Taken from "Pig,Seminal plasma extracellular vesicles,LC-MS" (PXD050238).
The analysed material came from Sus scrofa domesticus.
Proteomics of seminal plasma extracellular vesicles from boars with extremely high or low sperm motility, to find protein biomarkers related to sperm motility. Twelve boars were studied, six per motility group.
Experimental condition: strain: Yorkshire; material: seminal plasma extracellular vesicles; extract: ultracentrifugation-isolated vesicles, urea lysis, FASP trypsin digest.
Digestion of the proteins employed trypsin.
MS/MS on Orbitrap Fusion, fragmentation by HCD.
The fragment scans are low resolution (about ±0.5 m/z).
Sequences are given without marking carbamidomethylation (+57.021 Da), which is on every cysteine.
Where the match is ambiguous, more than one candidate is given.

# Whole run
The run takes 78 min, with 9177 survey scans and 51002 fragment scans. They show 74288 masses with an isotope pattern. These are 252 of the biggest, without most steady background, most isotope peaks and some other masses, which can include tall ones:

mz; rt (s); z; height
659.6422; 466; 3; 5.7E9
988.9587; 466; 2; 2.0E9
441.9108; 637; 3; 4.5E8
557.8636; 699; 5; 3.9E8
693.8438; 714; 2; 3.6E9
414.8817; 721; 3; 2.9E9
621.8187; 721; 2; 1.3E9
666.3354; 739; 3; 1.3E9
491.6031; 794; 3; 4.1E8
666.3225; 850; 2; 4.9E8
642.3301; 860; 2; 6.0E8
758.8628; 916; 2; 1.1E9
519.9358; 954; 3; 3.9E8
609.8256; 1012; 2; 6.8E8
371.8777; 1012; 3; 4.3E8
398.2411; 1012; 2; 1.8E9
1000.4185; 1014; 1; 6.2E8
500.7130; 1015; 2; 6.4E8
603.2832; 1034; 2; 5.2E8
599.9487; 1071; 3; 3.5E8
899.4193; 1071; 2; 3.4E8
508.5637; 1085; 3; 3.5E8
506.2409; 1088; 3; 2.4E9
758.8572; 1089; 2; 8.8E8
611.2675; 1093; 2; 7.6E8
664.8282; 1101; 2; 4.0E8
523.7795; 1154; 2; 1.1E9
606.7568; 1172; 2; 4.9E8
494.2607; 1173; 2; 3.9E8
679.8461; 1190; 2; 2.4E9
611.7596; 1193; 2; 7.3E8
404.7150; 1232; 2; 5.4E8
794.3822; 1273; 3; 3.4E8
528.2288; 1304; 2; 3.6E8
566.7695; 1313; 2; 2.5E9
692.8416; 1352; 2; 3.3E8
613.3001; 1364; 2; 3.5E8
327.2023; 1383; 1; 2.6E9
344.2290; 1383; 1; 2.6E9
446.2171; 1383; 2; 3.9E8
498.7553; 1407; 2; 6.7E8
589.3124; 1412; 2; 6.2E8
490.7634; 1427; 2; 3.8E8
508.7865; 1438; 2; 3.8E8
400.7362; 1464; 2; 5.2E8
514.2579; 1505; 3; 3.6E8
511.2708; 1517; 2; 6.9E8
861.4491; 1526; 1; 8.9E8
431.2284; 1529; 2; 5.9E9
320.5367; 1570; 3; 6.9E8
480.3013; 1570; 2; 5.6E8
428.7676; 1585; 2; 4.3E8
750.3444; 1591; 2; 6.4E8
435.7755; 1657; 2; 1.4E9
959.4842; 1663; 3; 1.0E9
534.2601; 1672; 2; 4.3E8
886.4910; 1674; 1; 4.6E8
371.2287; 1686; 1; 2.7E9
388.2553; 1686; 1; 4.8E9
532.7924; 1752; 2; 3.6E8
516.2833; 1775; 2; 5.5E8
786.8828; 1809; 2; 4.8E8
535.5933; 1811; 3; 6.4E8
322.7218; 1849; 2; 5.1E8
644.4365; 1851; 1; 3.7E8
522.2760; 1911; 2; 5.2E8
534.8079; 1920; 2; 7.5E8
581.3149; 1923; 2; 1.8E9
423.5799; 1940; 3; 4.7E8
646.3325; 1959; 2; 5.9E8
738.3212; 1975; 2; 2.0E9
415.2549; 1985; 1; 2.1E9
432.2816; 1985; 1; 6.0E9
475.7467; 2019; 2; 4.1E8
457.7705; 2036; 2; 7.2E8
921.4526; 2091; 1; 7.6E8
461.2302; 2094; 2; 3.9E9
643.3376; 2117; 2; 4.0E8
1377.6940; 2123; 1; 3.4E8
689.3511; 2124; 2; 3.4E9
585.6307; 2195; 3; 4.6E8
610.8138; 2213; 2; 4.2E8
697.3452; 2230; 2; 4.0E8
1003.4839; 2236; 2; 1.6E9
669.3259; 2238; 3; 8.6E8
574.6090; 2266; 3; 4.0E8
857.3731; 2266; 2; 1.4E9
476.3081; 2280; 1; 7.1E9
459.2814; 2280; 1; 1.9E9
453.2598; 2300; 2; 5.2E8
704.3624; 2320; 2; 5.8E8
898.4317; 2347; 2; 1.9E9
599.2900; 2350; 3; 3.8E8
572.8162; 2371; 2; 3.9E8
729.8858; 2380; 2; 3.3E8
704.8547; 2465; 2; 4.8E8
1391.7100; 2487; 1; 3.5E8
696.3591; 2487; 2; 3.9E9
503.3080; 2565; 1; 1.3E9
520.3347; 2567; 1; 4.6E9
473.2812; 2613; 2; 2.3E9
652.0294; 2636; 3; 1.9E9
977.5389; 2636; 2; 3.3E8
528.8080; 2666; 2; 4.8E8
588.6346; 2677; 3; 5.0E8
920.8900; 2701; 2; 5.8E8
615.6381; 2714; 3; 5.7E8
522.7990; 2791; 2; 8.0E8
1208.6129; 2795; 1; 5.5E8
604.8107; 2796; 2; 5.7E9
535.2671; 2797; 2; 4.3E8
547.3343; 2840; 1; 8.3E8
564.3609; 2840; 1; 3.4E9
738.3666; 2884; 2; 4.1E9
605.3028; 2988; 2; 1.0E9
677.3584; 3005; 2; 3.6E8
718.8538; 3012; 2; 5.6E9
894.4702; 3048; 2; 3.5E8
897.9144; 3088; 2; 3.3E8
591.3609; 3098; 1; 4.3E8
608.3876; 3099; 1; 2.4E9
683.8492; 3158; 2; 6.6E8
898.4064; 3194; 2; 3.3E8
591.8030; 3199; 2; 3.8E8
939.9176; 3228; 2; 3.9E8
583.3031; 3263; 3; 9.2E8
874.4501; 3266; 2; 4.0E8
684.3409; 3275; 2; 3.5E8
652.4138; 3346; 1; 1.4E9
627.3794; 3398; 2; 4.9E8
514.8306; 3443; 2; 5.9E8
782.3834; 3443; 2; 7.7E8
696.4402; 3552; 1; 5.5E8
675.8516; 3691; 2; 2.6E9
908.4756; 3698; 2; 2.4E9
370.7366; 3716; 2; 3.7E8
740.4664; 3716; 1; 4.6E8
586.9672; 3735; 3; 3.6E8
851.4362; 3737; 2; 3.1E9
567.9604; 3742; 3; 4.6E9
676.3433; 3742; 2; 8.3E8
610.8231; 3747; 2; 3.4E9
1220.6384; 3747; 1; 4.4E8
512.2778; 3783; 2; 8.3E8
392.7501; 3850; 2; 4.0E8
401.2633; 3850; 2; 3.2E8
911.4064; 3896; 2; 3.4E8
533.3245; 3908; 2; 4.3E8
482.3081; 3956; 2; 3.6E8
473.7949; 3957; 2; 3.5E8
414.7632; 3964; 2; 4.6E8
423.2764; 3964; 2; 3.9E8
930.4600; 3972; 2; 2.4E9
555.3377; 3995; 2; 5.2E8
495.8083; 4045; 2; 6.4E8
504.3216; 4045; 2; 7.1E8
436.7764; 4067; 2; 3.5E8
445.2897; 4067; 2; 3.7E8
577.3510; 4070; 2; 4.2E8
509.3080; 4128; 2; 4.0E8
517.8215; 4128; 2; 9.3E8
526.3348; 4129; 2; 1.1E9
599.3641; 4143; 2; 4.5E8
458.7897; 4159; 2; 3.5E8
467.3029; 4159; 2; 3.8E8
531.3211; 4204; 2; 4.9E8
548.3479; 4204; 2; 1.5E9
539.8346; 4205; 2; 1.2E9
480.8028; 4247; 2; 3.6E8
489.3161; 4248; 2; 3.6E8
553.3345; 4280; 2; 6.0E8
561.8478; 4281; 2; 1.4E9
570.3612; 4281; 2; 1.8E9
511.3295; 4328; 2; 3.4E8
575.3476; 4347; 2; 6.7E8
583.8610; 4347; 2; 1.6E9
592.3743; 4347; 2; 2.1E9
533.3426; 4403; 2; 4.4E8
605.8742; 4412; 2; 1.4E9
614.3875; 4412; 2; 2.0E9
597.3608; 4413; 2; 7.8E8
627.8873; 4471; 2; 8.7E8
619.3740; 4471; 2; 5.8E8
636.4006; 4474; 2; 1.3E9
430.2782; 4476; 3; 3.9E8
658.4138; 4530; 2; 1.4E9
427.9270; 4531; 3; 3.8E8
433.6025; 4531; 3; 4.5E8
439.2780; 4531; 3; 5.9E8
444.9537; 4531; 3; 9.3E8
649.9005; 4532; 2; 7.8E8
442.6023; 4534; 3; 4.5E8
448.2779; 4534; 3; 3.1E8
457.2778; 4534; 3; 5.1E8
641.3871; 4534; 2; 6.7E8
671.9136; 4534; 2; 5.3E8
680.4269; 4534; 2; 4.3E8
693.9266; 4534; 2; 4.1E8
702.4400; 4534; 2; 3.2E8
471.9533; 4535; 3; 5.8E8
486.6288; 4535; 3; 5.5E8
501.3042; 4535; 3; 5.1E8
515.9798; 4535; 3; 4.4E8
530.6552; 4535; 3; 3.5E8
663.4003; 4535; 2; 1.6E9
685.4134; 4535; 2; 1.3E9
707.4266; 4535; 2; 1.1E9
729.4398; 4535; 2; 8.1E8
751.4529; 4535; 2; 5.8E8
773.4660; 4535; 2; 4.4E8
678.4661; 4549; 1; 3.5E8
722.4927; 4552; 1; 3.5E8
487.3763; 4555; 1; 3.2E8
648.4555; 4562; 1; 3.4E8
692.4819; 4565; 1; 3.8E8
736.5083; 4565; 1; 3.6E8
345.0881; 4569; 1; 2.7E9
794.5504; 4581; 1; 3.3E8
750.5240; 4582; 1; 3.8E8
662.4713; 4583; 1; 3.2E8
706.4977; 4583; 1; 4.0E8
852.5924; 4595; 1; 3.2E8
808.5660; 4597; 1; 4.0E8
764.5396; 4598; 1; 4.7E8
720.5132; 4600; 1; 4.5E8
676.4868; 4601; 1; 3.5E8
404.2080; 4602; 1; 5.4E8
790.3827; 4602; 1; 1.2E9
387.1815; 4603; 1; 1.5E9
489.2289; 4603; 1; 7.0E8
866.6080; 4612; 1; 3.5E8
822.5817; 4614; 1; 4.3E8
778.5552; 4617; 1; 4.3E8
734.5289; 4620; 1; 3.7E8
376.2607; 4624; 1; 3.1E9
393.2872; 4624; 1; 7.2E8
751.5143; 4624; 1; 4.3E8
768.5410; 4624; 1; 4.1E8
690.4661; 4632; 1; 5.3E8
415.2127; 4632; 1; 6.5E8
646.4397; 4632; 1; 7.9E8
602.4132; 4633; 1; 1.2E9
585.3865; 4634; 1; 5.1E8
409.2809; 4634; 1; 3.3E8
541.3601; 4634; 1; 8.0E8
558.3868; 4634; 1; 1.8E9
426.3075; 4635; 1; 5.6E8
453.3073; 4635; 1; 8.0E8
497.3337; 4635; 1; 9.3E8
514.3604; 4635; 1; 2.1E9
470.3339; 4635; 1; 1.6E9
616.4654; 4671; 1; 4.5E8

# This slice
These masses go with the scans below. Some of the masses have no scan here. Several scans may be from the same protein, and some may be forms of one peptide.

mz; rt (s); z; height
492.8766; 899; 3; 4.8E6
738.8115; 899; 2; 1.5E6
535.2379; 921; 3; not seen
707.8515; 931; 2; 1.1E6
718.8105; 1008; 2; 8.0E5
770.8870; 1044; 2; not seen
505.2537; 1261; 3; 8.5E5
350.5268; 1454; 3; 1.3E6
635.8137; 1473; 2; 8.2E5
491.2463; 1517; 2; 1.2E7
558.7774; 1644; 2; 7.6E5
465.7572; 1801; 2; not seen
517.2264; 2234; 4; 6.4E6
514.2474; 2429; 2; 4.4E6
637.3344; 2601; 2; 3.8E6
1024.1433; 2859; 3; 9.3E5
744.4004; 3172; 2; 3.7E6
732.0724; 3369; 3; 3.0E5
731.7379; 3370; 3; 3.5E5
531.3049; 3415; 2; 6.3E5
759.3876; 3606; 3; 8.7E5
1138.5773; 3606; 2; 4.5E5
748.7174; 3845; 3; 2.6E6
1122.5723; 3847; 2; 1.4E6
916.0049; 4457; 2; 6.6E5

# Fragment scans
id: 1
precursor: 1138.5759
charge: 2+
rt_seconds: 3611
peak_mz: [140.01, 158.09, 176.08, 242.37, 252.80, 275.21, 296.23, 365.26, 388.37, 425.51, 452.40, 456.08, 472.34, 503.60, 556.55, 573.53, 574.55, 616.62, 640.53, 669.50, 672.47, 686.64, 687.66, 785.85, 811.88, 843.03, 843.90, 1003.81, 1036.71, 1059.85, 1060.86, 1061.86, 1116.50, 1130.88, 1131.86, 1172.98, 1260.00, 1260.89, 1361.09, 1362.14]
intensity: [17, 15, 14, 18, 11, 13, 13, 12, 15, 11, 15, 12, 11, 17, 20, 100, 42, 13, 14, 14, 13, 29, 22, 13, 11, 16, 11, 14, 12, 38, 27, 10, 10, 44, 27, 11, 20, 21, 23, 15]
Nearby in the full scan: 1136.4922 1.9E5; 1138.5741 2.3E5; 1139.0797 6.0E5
Ranked matches:
- LSLQNCSLTEAGCGVLPSTLR	fairly high, 90%
Fragment ions: 573.53 y5; 686.64 y6 +L; 785.85 y7 +V; 1059.85 y10 +GCG; 1130.88 y11 +A; 1260.00 y12 +E; 556.55 b5; 425.51 b4-NH3; 574.55 y5+i; 1060.86 y10+i; 1131.86 y11+i

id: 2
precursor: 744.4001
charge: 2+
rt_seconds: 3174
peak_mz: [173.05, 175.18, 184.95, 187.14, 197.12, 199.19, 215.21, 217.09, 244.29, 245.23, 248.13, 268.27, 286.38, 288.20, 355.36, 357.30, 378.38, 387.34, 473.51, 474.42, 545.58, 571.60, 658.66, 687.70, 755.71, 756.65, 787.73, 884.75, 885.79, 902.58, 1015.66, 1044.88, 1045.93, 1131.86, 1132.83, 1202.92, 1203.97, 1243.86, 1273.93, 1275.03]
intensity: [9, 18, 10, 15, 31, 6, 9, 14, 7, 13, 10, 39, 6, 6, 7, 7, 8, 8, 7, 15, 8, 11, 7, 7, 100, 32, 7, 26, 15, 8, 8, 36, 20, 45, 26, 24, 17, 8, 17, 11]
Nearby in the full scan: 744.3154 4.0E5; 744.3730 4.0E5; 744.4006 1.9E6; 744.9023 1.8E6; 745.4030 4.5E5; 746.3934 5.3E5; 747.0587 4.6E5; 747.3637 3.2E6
Ranked matches:
- LTAASCEPLASVLR	high, 99%
Fragment ions: 175.18 y1 +R; 288.20 y2 +L; 387.34 y3 +V; 474.42 y4 +S; 545.58 y5 +A; 658.66 y6 +L; 755.71 y7 +P; 378.38 y7²⁺; 884.75 y8 +E; 1044.88 y9 +C; 1131.86 y10 +S; 1202.92 y11 +A; 1273.93 y12 +A; 215.21 b2 +LT; 286.38 b3 +A; 357.30 b4 +A; 268.27 b3-H2O; 187.14 a2; 756.65 y7+i; 885.79 y8+i; 1045.93 y9+i; 1132.83 y10+i; 1203.97 y11+i; 1275.03 y12+i

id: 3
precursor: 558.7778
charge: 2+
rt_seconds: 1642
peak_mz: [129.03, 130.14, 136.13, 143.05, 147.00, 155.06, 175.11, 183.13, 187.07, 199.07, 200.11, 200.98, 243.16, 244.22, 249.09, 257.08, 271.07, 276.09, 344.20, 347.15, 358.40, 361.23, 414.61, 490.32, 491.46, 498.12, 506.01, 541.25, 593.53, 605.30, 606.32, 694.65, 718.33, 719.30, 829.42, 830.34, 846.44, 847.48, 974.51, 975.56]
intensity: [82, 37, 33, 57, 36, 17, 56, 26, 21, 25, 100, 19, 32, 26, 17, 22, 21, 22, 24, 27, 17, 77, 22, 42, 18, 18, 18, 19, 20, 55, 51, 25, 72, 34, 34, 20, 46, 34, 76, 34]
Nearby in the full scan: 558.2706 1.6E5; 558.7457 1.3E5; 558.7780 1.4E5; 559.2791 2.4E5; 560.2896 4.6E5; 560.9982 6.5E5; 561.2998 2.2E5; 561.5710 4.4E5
Ranked matches:
- QAASPGHSSFK	medium, 75%
Fragment ions: 147.00 y1 +K; 605.30 y5; 846.44 y8 +SPG; 200.11 b2 +QA; 271.07 b3 +A; 358.40 b4 +S; 129.03 y1-H2O; 276.09 y2-H2O; 183.13 b2-NH3; 718.33 b8-H2O; 243.16 a3; 719.30 b8-H2O+i

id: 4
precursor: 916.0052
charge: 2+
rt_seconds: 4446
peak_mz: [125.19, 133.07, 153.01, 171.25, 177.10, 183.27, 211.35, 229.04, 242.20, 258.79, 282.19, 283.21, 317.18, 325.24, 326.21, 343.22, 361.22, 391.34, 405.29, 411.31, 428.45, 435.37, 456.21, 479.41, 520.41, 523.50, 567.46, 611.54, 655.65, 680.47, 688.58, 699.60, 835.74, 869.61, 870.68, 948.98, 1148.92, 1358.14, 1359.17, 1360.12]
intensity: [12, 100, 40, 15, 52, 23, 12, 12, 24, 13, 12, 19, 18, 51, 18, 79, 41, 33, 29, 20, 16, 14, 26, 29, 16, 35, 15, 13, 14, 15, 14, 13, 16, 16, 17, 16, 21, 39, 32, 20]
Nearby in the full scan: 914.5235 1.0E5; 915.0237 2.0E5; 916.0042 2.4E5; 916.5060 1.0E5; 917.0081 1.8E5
Ranked matches:
- DGSTIPIAQIFQATIQK	fairly high, 90%
Fragment ions: 688.58 y6; 835.74 y7 +F; 948.98 y8 +I; 1358.14 y12; 361.22 b4; 242.20 b3-H2O; 343.22 b4-H2O; 1359.17 y12+i

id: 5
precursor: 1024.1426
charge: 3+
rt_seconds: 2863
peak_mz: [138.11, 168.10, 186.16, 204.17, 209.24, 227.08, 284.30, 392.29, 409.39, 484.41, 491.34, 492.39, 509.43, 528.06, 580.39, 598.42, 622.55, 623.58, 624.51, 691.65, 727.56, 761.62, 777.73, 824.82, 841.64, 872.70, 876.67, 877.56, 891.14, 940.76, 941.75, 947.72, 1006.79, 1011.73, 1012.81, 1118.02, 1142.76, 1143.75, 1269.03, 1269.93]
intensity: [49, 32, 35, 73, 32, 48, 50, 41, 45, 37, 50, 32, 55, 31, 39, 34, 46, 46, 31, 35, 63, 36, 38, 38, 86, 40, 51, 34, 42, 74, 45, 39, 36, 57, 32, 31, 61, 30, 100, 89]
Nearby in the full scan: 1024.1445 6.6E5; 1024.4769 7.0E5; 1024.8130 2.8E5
Ranked matches: none found

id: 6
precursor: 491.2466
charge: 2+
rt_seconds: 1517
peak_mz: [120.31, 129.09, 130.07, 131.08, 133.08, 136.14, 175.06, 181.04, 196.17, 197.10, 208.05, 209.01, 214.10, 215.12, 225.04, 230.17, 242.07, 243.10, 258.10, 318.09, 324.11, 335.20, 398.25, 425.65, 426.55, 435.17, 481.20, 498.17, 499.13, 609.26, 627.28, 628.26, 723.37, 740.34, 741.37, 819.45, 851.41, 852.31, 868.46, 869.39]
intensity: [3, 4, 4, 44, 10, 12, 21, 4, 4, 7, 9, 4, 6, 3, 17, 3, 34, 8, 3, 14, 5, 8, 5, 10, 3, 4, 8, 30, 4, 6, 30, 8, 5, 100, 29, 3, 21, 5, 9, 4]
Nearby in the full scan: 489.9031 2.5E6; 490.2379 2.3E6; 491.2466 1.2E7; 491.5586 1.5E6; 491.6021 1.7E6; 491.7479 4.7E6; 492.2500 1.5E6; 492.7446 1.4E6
Ranked matches:
- LQLEYCR	high, 99%
Fragment ions: 175.06 y1 +R; 335.20 y2 +C; 498.17 y3 +Y; 627.28 y4 +E; 740.34 y5 +L; 868.46 y6 +Q; 242.07 b2 +LQ; 318.09 y2-NH3; 481.20 y3-NH3; 609.26 y4-H2O; 723.37 y5-NH3; 851.41 y6-NH3; 425.65 y6-H2O²⁺; 225.04 b2-NH3; 214.10 a2; 136.14 imm(Y); 499.13 y3+i; 628.26 y4+i; 741.37 y5+i; 852.31 y6-NH3+i; 869.39 y6+i

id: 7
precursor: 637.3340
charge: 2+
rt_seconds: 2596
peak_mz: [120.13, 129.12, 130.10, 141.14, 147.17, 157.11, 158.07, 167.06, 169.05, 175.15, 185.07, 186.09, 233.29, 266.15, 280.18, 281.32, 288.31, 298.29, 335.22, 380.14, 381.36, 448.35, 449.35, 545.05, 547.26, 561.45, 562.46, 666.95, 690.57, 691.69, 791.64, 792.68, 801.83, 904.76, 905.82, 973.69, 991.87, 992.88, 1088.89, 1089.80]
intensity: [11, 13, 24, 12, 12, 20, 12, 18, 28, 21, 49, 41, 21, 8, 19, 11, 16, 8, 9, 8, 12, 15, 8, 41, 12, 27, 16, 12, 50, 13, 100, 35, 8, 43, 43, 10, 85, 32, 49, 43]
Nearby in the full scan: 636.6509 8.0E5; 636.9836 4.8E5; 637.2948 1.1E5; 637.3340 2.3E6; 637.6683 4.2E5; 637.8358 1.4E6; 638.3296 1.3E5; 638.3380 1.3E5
Ranked matches:
- ANPSLTELCLR	high, 99%
Fragment ions: 175.15 y1 +R; 288.31 y2 +L; 448.35 y3 +C; 561.45 y4 +L; 690.57 y5 +E; 791.64 y6 +T; 904.76 y7 +L; 991.87 y8 +S; 1088.89 y9 +P; 545.05 y9²⁺; 973.69 y8-H2O; 169.05 b2-NH3; 266.15 b3-NH3; 691.69 y5+i; 792.68 y6+i; 992.88 y8+i

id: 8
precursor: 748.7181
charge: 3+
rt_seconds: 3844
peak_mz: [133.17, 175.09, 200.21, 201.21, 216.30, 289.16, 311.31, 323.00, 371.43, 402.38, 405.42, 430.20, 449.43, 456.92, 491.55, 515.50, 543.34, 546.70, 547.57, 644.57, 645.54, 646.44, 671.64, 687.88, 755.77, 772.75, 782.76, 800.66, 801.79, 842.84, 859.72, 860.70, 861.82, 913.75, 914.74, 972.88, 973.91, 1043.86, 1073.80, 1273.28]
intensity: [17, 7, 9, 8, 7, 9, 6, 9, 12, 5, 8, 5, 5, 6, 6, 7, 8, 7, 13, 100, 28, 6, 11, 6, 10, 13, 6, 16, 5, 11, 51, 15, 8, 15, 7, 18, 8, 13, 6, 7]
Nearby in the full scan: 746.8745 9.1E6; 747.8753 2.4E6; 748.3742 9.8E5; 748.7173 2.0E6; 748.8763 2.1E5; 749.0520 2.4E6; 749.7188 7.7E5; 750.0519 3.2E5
Ranked matches:
- LGDSGIQELCQALSQPGTTLR	high, 99%
Fragment ions: 547.57 y5; 644.57 y6 +P; 323.00 y6²⁺; 772.75 y7 +Q; 859.72 y8 +S; 972.88 y9 +L; 1043.86 y10 +A; 671.64 b7; 800.66 b8 +E; 913.75 b9 +L; 1073.80 b10 +C; 371.43 y3-H2O; 782.76 b8-H2O; 402.38 a5; 515.50 a6; 842.84 y15-H2O²⁺ or y8-NH3; 645.54 y6+i; 801.79 b8+i; 860.70 y8+i; 914.74 b9+i; 973.91 y9+i

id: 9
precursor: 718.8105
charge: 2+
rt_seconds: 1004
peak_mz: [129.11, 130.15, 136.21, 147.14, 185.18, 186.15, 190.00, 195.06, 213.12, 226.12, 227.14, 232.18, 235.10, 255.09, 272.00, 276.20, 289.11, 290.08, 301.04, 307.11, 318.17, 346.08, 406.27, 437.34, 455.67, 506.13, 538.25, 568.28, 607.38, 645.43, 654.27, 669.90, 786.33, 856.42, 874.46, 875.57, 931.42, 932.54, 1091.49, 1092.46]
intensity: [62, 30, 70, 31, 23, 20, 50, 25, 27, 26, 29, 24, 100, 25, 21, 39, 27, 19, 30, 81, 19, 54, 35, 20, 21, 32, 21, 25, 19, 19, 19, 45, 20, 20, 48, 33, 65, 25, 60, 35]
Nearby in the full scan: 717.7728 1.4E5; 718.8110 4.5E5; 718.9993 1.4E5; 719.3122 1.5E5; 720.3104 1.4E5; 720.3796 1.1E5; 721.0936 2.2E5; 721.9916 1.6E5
Ranked matches: no reliable match

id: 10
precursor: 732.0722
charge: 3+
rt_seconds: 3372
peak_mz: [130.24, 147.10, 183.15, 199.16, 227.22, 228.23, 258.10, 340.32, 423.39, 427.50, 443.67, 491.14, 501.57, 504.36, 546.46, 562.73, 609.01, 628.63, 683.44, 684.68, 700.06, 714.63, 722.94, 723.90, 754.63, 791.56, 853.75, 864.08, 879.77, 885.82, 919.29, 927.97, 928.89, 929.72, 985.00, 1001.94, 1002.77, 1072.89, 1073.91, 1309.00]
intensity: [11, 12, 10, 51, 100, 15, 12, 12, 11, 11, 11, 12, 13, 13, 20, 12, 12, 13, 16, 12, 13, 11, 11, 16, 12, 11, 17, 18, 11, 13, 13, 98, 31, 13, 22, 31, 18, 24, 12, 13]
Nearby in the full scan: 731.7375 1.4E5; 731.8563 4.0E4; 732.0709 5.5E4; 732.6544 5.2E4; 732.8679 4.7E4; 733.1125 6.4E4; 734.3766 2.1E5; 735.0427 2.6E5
Ranked matches:
- ILIPGIYDHVAPLTEEERK picked at isotope +1	fairly high, 90%
Fragment ions: 791.56 y6; 1001.94 y8 +PL; 501.57 y8²⁺; 1072.89 y9 +A; 1309.00 y11 +HV; 927.97 y16²⁺; 227.22 b2 +IL; 340.32 b3 +I; 885.82 b8; 443.67 b8²⁺; 683.44 b18³⁺; 199.16 a2; 1002.77 y8+i; 1073.91 y9+i

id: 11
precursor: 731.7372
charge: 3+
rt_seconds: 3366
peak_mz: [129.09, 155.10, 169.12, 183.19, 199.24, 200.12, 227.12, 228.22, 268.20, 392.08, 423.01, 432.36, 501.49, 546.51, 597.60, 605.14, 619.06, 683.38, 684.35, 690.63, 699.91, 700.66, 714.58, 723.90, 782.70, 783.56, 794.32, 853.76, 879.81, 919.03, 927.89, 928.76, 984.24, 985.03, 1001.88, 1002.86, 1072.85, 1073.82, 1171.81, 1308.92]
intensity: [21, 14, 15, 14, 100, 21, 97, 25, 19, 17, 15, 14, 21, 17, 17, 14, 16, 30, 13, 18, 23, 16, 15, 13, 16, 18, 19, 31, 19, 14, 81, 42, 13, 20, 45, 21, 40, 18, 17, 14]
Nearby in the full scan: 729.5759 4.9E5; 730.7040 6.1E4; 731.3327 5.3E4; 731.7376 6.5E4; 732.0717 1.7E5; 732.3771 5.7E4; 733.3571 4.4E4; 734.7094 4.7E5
Ranked matches:
- ILIPGIYDHVAPLTEEERK	high, 99%
Fragment ions: 432.36 y3 +ERK; 690.63 y5 +EE; 1001.88 y8 +PLT; 501.49 y8²⁺; 1072.85 y9 +A; 1171.81 y10 +V; 1308.92 y11 +H; 794.32 y13²⁺ +YD; 927.89 y16²⁺ +PGI; 619.06 y16³⁺; 984.24 y17²⁺ +I; 227.12 b2 +IL; 683.38 b18³⁺; 199.24 a2; 1002.86 y8+i; 1073.82 y9+i

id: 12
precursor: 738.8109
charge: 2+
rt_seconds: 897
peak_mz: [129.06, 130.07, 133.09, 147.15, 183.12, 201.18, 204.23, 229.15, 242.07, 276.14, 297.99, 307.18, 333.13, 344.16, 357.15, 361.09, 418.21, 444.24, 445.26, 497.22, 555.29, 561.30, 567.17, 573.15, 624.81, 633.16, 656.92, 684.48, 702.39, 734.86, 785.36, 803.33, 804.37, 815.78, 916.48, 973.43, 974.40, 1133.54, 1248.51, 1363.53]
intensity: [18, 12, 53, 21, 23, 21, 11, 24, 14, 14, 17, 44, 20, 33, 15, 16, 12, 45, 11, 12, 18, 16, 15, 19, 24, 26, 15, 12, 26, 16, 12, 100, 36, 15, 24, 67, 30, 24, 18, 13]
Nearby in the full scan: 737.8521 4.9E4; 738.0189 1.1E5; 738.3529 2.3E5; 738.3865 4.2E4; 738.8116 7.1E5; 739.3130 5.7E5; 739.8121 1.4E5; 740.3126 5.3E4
Ranked matches:
- LDDCGLTEEHCK	high, 99%
Fragment ions: 147.15 y1 +K; 307.18 y2 +C; 444.24 y3 +H; 573.15 y4 +E; 702.39 y5 +E; 803.33 y6 +T; 916.48 y7 +L; 973.43 y8 +G; 1133.54 y9 +C; 1248.51 y10 +D; 624.81 y10²⁺; 1363.53 y11 +D; 229.15 b2 +LD; 344.16 b3 +D; 561.30 b5 +CG; 129.06 y1-H2O; 555.29 y4-H2O; 785.36 y6-H2O; 201.18 a2; 445.26 y3+i; 804.37 y6+i; 974.40 y8+i

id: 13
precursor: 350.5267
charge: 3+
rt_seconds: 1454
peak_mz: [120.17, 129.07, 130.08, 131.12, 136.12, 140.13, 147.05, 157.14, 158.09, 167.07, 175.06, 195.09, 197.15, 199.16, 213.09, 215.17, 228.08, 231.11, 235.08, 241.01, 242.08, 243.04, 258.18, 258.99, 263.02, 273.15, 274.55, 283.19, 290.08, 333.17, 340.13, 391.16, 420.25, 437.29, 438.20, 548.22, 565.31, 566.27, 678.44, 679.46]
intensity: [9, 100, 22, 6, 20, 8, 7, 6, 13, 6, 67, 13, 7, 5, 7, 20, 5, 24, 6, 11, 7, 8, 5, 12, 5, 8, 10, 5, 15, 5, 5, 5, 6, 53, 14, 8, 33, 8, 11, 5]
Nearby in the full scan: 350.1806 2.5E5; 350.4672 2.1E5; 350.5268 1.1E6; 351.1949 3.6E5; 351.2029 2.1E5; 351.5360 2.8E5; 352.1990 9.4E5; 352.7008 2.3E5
Ranked matches:
- IEELKFDR	high, 99%
Fragment ions: 175.06 y1 +R; 290.08 y2 +D; 437.29 y3 +F; 565.31 y4 +K; 283.19 y4²⁺; 678.44 y5 +L; 157.14 y1-H2O; 158.09 y1-NH3; 273.15 y2-NH3; 420.25 y3-NH3; 215.17 a2; 120.17 imm(F); 566.27 y4+i; 679.46 y5+i

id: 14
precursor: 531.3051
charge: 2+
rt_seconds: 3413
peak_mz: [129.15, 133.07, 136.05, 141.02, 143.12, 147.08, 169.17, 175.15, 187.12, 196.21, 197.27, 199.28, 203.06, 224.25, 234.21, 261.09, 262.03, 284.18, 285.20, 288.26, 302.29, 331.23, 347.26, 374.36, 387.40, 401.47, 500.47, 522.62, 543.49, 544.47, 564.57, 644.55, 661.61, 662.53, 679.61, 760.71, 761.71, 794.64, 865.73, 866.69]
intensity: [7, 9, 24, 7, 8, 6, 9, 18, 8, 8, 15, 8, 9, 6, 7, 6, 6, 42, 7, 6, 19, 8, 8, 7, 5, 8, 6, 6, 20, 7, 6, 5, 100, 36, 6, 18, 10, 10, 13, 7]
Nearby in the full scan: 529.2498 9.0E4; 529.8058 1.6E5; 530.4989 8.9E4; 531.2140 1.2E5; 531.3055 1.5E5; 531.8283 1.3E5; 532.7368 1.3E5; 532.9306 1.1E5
Ranked matches:
- DSVVPYLLR	high, 99%
Fragment ions: 288.26 y2 +LR; 564.57 y4 +YL; 661.61 y5 +P; 331.23 y5²⁺; 760.71 y6 +V; 203.06 b2 +DS; 302.29 b3 +V; 284.18 b3-H2O; 175.15 y1 or a2; 401.47 y3 or b4; 522.62 precursor-H2O²⁺; 136.05 imm(Y); 662.53 y5+i; 761.71 y6+i

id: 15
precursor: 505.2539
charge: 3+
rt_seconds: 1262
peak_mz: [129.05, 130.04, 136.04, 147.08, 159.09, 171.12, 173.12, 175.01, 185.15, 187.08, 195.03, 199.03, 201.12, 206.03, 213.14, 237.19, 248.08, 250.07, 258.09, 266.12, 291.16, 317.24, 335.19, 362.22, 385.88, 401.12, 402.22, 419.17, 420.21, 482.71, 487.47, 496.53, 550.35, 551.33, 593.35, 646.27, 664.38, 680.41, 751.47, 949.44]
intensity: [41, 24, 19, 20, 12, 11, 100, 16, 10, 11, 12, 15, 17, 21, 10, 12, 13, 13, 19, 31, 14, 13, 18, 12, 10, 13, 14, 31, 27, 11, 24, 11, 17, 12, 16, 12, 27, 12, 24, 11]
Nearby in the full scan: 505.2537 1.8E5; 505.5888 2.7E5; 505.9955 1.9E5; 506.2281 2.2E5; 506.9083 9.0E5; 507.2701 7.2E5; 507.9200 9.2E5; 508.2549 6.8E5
Ranked matches:
- SLGAHVN(deam)AVNMGSQK	high, 98%
Fragment ions: 147.08 y1 +K; 362.22 y3 +SQ; 419.17 y4 +G; 550.35 y5 +M; 664.38 y6 +N; 949.44 y9 +N(deam)AV; 593.35 y11²⁺ +HV; 201.12 b2 +SL; 258.09 b3 +G; 680.41 b7; 751.47 b8 +A; 482.71 b10²⁺ +VN; 129.05 y1-H2O; 401.12 y4-H2O; 402.22 y4-NH3; 646.27 y6-H2O; 173.12 a2

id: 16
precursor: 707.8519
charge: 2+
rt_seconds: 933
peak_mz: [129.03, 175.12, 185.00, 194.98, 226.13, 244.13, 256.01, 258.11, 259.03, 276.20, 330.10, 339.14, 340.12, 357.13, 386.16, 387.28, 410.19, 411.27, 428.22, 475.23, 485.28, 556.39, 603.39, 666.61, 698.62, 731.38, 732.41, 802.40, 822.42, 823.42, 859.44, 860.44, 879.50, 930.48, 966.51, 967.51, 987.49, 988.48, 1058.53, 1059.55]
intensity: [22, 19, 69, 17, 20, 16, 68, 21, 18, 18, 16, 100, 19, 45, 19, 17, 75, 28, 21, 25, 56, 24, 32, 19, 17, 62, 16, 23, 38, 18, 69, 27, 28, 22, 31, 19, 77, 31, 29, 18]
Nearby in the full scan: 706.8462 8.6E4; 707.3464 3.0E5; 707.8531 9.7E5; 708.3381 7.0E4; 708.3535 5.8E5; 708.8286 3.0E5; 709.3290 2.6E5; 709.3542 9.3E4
Ranked matches:
- (ac)-AAATAGAGAGAGAAQEK	high, 99%
Fragment ions: 276.20 y2 +EK; 475.23 y4 +AQ; 603.39 y6 +GA; 731.38 y8 +GA; 802.40 y9 +A; 859.44 y10 +G; 930.48 y11 +A; 987.49 y12 +G; 1058.53 y13 +A; 185.00 b2 +(ac)-AA; 256.01 b3 +A; 357.13 b4 +T; 428.22 b5 +A; 485.28 b6 +G; 556.39 b7 +A; 129.03 y1-H2O; 258.11 y2-H2O; 386.16 y3-H2O; 339.14 b4-H2O; 410.19 b5-H2O; 411.27 b5-H2O+i; 732.41 y8+i; 860.44 y10+i; 988.48 y12+i; 1059.55 y13+i

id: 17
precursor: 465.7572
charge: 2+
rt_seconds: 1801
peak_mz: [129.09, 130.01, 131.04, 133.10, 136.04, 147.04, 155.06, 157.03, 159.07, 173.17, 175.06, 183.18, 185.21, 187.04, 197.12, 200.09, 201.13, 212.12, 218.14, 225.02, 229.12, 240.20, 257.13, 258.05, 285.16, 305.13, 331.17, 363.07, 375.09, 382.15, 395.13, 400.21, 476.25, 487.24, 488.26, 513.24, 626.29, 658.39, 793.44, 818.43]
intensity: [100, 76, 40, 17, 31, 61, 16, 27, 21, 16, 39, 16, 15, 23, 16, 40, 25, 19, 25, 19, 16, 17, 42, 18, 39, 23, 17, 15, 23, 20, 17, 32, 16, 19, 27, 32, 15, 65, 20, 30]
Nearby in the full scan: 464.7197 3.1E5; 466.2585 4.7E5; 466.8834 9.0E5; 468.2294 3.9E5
Ranked matches:
- HFN(deam)LLSAK	high, 98%
Fragment ions: 147.04 y1 +K; 218.14 y2 +A; 305.13 y3 +S; 793.44 y7; 285.16 b2 +HF; 400.21 b3 +N(deam); 513.24 b4 +L; 626.29 b5 +L; 129.09 y1-H2O; 200.09 y2-H2O; 382.15 b3-H2O; 257.13 a2

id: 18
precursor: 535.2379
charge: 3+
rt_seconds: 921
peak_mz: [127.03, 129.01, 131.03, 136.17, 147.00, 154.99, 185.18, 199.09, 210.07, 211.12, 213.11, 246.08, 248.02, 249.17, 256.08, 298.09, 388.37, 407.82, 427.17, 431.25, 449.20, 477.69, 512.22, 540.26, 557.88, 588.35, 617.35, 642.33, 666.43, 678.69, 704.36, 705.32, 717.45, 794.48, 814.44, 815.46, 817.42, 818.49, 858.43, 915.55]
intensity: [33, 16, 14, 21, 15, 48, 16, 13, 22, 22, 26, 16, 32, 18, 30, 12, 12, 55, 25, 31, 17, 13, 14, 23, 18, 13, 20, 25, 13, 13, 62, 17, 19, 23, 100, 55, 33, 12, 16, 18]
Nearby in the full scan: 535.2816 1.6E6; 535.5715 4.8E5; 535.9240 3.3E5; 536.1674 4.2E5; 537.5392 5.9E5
Ranked matches:
- SCIECHLSADGQAR	high, 99%
Fragment ions: 246.08 y2 +AR; 431.25 y4 +GQ; 617.35 y6 +AD; 704.36 y7 +S; 817.42 y8 +L; 477.69 y9²⁺ +H; 557.88 y10²⁺ +C; 678.69 y12²⁺ +IE; 248.02 b2 +SC; 705.32 y7+i; 818.49 y8+i

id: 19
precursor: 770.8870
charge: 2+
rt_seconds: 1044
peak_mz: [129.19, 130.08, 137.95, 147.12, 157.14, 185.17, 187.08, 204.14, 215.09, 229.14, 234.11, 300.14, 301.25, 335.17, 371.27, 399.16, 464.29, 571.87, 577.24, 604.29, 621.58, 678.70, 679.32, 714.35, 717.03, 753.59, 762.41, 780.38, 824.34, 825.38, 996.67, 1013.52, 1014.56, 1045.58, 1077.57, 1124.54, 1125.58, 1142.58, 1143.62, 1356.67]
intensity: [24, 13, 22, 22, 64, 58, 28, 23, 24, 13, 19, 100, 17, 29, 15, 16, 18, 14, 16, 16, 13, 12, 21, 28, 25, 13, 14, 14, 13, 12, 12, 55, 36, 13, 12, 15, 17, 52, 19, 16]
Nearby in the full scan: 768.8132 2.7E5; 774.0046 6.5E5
Ranked matches:
- ALDVEGNQHLETSK	high, 99%
Fragment ions: 147.12 y1 +K; 234.11 y2 +S; 335.17 y3 +T; 464.29 y4 +E; 577.24 y5 +L; 714.35 y6 +H; 1013.52 y9 +GNQ; 1142.58 y10 +E; 571.87 y10²⁺; 621.58 y11²⁺ +V; 1356.67 y12 +D; 679.32 y12²⁺; 185.17 b2 +AL; 300.14 b3 +D; 399.16 b4 +V; 1077.57 b10; 129.19 y1-H2O; 824.34 y7-H2O; 1124.54 y10-H2O; 1125.58 y10-NH3; 157.14 a2; 371.27 a4; 1014.56 y9+i; 1143.62 y10+i

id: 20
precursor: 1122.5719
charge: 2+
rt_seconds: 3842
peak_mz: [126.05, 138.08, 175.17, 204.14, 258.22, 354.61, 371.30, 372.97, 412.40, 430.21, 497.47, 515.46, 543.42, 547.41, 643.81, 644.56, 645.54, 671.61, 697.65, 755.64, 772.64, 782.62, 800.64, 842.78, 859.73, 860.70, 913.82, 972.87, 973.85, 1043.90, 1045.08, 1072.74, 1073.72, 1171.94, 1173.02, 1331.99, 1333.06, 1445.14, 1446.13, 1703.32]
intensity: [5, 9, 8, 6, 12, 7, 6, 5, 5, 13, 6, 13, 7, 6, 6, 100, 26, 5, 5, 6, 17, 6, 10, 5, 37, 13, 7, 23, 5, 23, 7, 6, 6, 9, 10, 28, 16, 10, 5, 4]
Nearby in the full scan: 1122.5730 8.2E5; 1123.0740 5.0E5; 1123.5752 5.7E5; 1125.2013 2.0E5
The same neutral mass as scan 8, in a different charge state and at about the same time. Recurring here: that scan's b8, b9, y5, y6, y7, y8, y9 and y10.
Ranked matches:
- LGDSGIQELCQALSQPGTTLR	high, 99%
Fragment ions: 175.17 y1 +R; 547.41 y5; 644.56 y6 +P; 772.64 y7 +Q; 859.73 y8 +S; 972.87 y9 +L; 1043.90 y10 +A; 1171.94 y11 +Q; 1331.99 y12 +C; 1445.14 y13 +L; 430.21 b5; 543.42 b6 +I; 671.61 b7 +Q; 800.64 b8 +E; 913.82 b9 +L; 371.30 y3-H2O; 755.64 y7-NH3; 412.40 b5-H2O; 782.62 b8-H2O; 258.22 a3; 515.46 a6; 643.81 a7; 645.54 y6+i; 860.70 y8+i; 973.85 y9+i; 1045.08 y10+i; 1333.06 y12+i; 1446.13 y13+i

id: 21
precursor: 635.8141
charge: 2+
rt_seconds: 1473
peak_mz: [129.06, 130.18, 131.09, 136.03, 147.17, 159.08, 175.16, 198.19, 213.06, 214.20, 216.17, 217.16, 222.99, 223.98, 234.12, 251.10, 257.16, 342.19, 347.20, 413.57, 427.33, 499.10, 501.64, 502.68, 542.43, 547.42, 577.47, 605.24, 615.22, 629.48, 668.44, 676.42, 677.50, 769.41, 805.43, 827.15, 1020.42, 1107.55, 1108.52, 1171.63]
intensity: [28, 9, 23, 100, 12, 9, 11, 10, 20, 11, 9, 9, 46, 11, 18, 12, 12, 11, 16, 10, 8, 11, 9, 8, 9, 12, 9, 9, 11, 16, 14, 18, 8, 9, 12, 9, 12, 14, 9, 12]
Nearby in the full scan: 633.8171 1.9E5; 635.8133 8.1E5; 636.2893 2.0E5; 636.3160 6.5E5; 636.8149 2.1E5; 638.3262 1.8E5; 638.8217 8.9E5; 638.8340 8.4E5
Ranked matches:
- YSNTEESLLSK	high, 99%
Fragment ions: 147.17 y1 +K; 234.12 y2 +S; 347.20 y3 +L; 547.42 y5 +SL; 676.42 y6 +E; 805.43 y7 +E; 1107.55 y10 +SNT; 251.10 b2 +YS; 129.06 y1-H2O; 216.17 y2-H2O; 222.99 a2; 1020.42 b9-NH3 or y9; 677.50 y6+i; 1108.52 y10+i

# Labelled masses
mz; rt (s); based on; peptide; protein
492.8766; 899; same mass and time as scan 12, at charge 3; LDDCGLTEEHCK; RNH1
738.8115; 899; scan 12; LDDCGLTEEHCK; RNH1
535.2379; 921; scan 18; SCIECHLSADGQAR; ITGB6
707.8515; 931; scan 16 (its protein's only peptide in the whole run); (ac)-AAATAGAGAGAGAAQEK; CCZ1 (rests on one peptide)
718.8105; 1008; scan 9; unknown; -
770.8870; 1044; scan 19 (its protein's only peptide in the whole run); ALDVEGNQHLETSK; UBAP1-MVB12-associated (UMA)-domain containing protein 1 isoform a (A0A480EHV7) (rests on one peptide)
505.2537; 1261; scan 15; SLGAHVN(deam)AVNMGSQK; CNDP1
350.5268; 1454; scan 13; IEELKFDR; Protein HTATIP2 (A0A4X1T3H8)
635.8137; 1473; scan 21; YSNTEESLLSK; Phosphatidylinositol 4-kinase alpha (A0A480YY06)
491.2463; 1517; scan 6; LQLEYCR; RNH1
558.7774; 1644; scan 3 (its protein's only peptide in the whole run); QAASPGHSSFK (uncertain); Thiosulfate sulfurtransferase/rhodanese-like domain-containing protein 2 (A0A8D0WL48), if the peptide is right (rests on one peptide)
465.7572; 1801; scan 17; HFN(deam)LLSAK; Protein HTATIP2 (A0A4X1T3H8)
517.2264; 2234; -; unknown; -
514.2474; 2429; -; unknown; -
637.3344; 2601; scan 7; ANPSLTELCLR; RNH1
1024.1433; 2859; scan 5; unknown; -
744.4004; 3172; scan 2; LTAASCEPLASVLR; RNH1
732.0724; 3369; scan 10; ILIPGIYDHVAPLTEEERK picked at isotope +1; CNDP1
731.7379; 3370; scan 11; ILIPGIYDHVAPLTEEERK; CNDP1
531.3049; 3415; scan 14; DSVVPYLLR; Phosphatidylinositol 4-kinase alpha (A0A480YY06)
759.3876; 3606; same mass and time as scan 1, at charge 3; LSLQNCSLTEAGCGVLPSTLR; RNH1
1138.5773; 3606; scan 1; LSLQNCSLTEAGCGVLPSTLR; RNH1
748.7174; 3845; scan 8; LGDSGIQELCQALSQPGTTLR; RNH1
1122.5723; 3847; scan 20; LGDSGIQELCQALSQPGTTLR; RNH1
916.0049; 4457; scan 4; DGSTIPIAQIFQATIQK; CNDP1

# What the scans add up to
- Scans 1, 2, 6, 7, 8, 12 and 20: 6 peptides of Ribonuclease inhibitor (RNH1, P10775). These scans cover residues 30-41, 49-59, 85-105, 142-162 and 348-368 of its 456 residues.
- Scans 4, 10, 11 and 15: 3 peptides of Carnosine dipeptidase 1 (CNDP1, A0A4X1U062). These scans cover residues 86-100, 289-307 and 446-462 of its 506 residues.
- Scans 13 and 17: 2 peptides of Protein HTATIP2 (A0A4X1T3H8). These scans cover residues 197-204 and 225-232 of its 313 residues.
- Scans 14 and 21: 2 peptides of Phosphatidylinositol 4-kinase alpha (A0A480YY06). These scans cover residues 92-100 and 195-205 of its 2100 residues.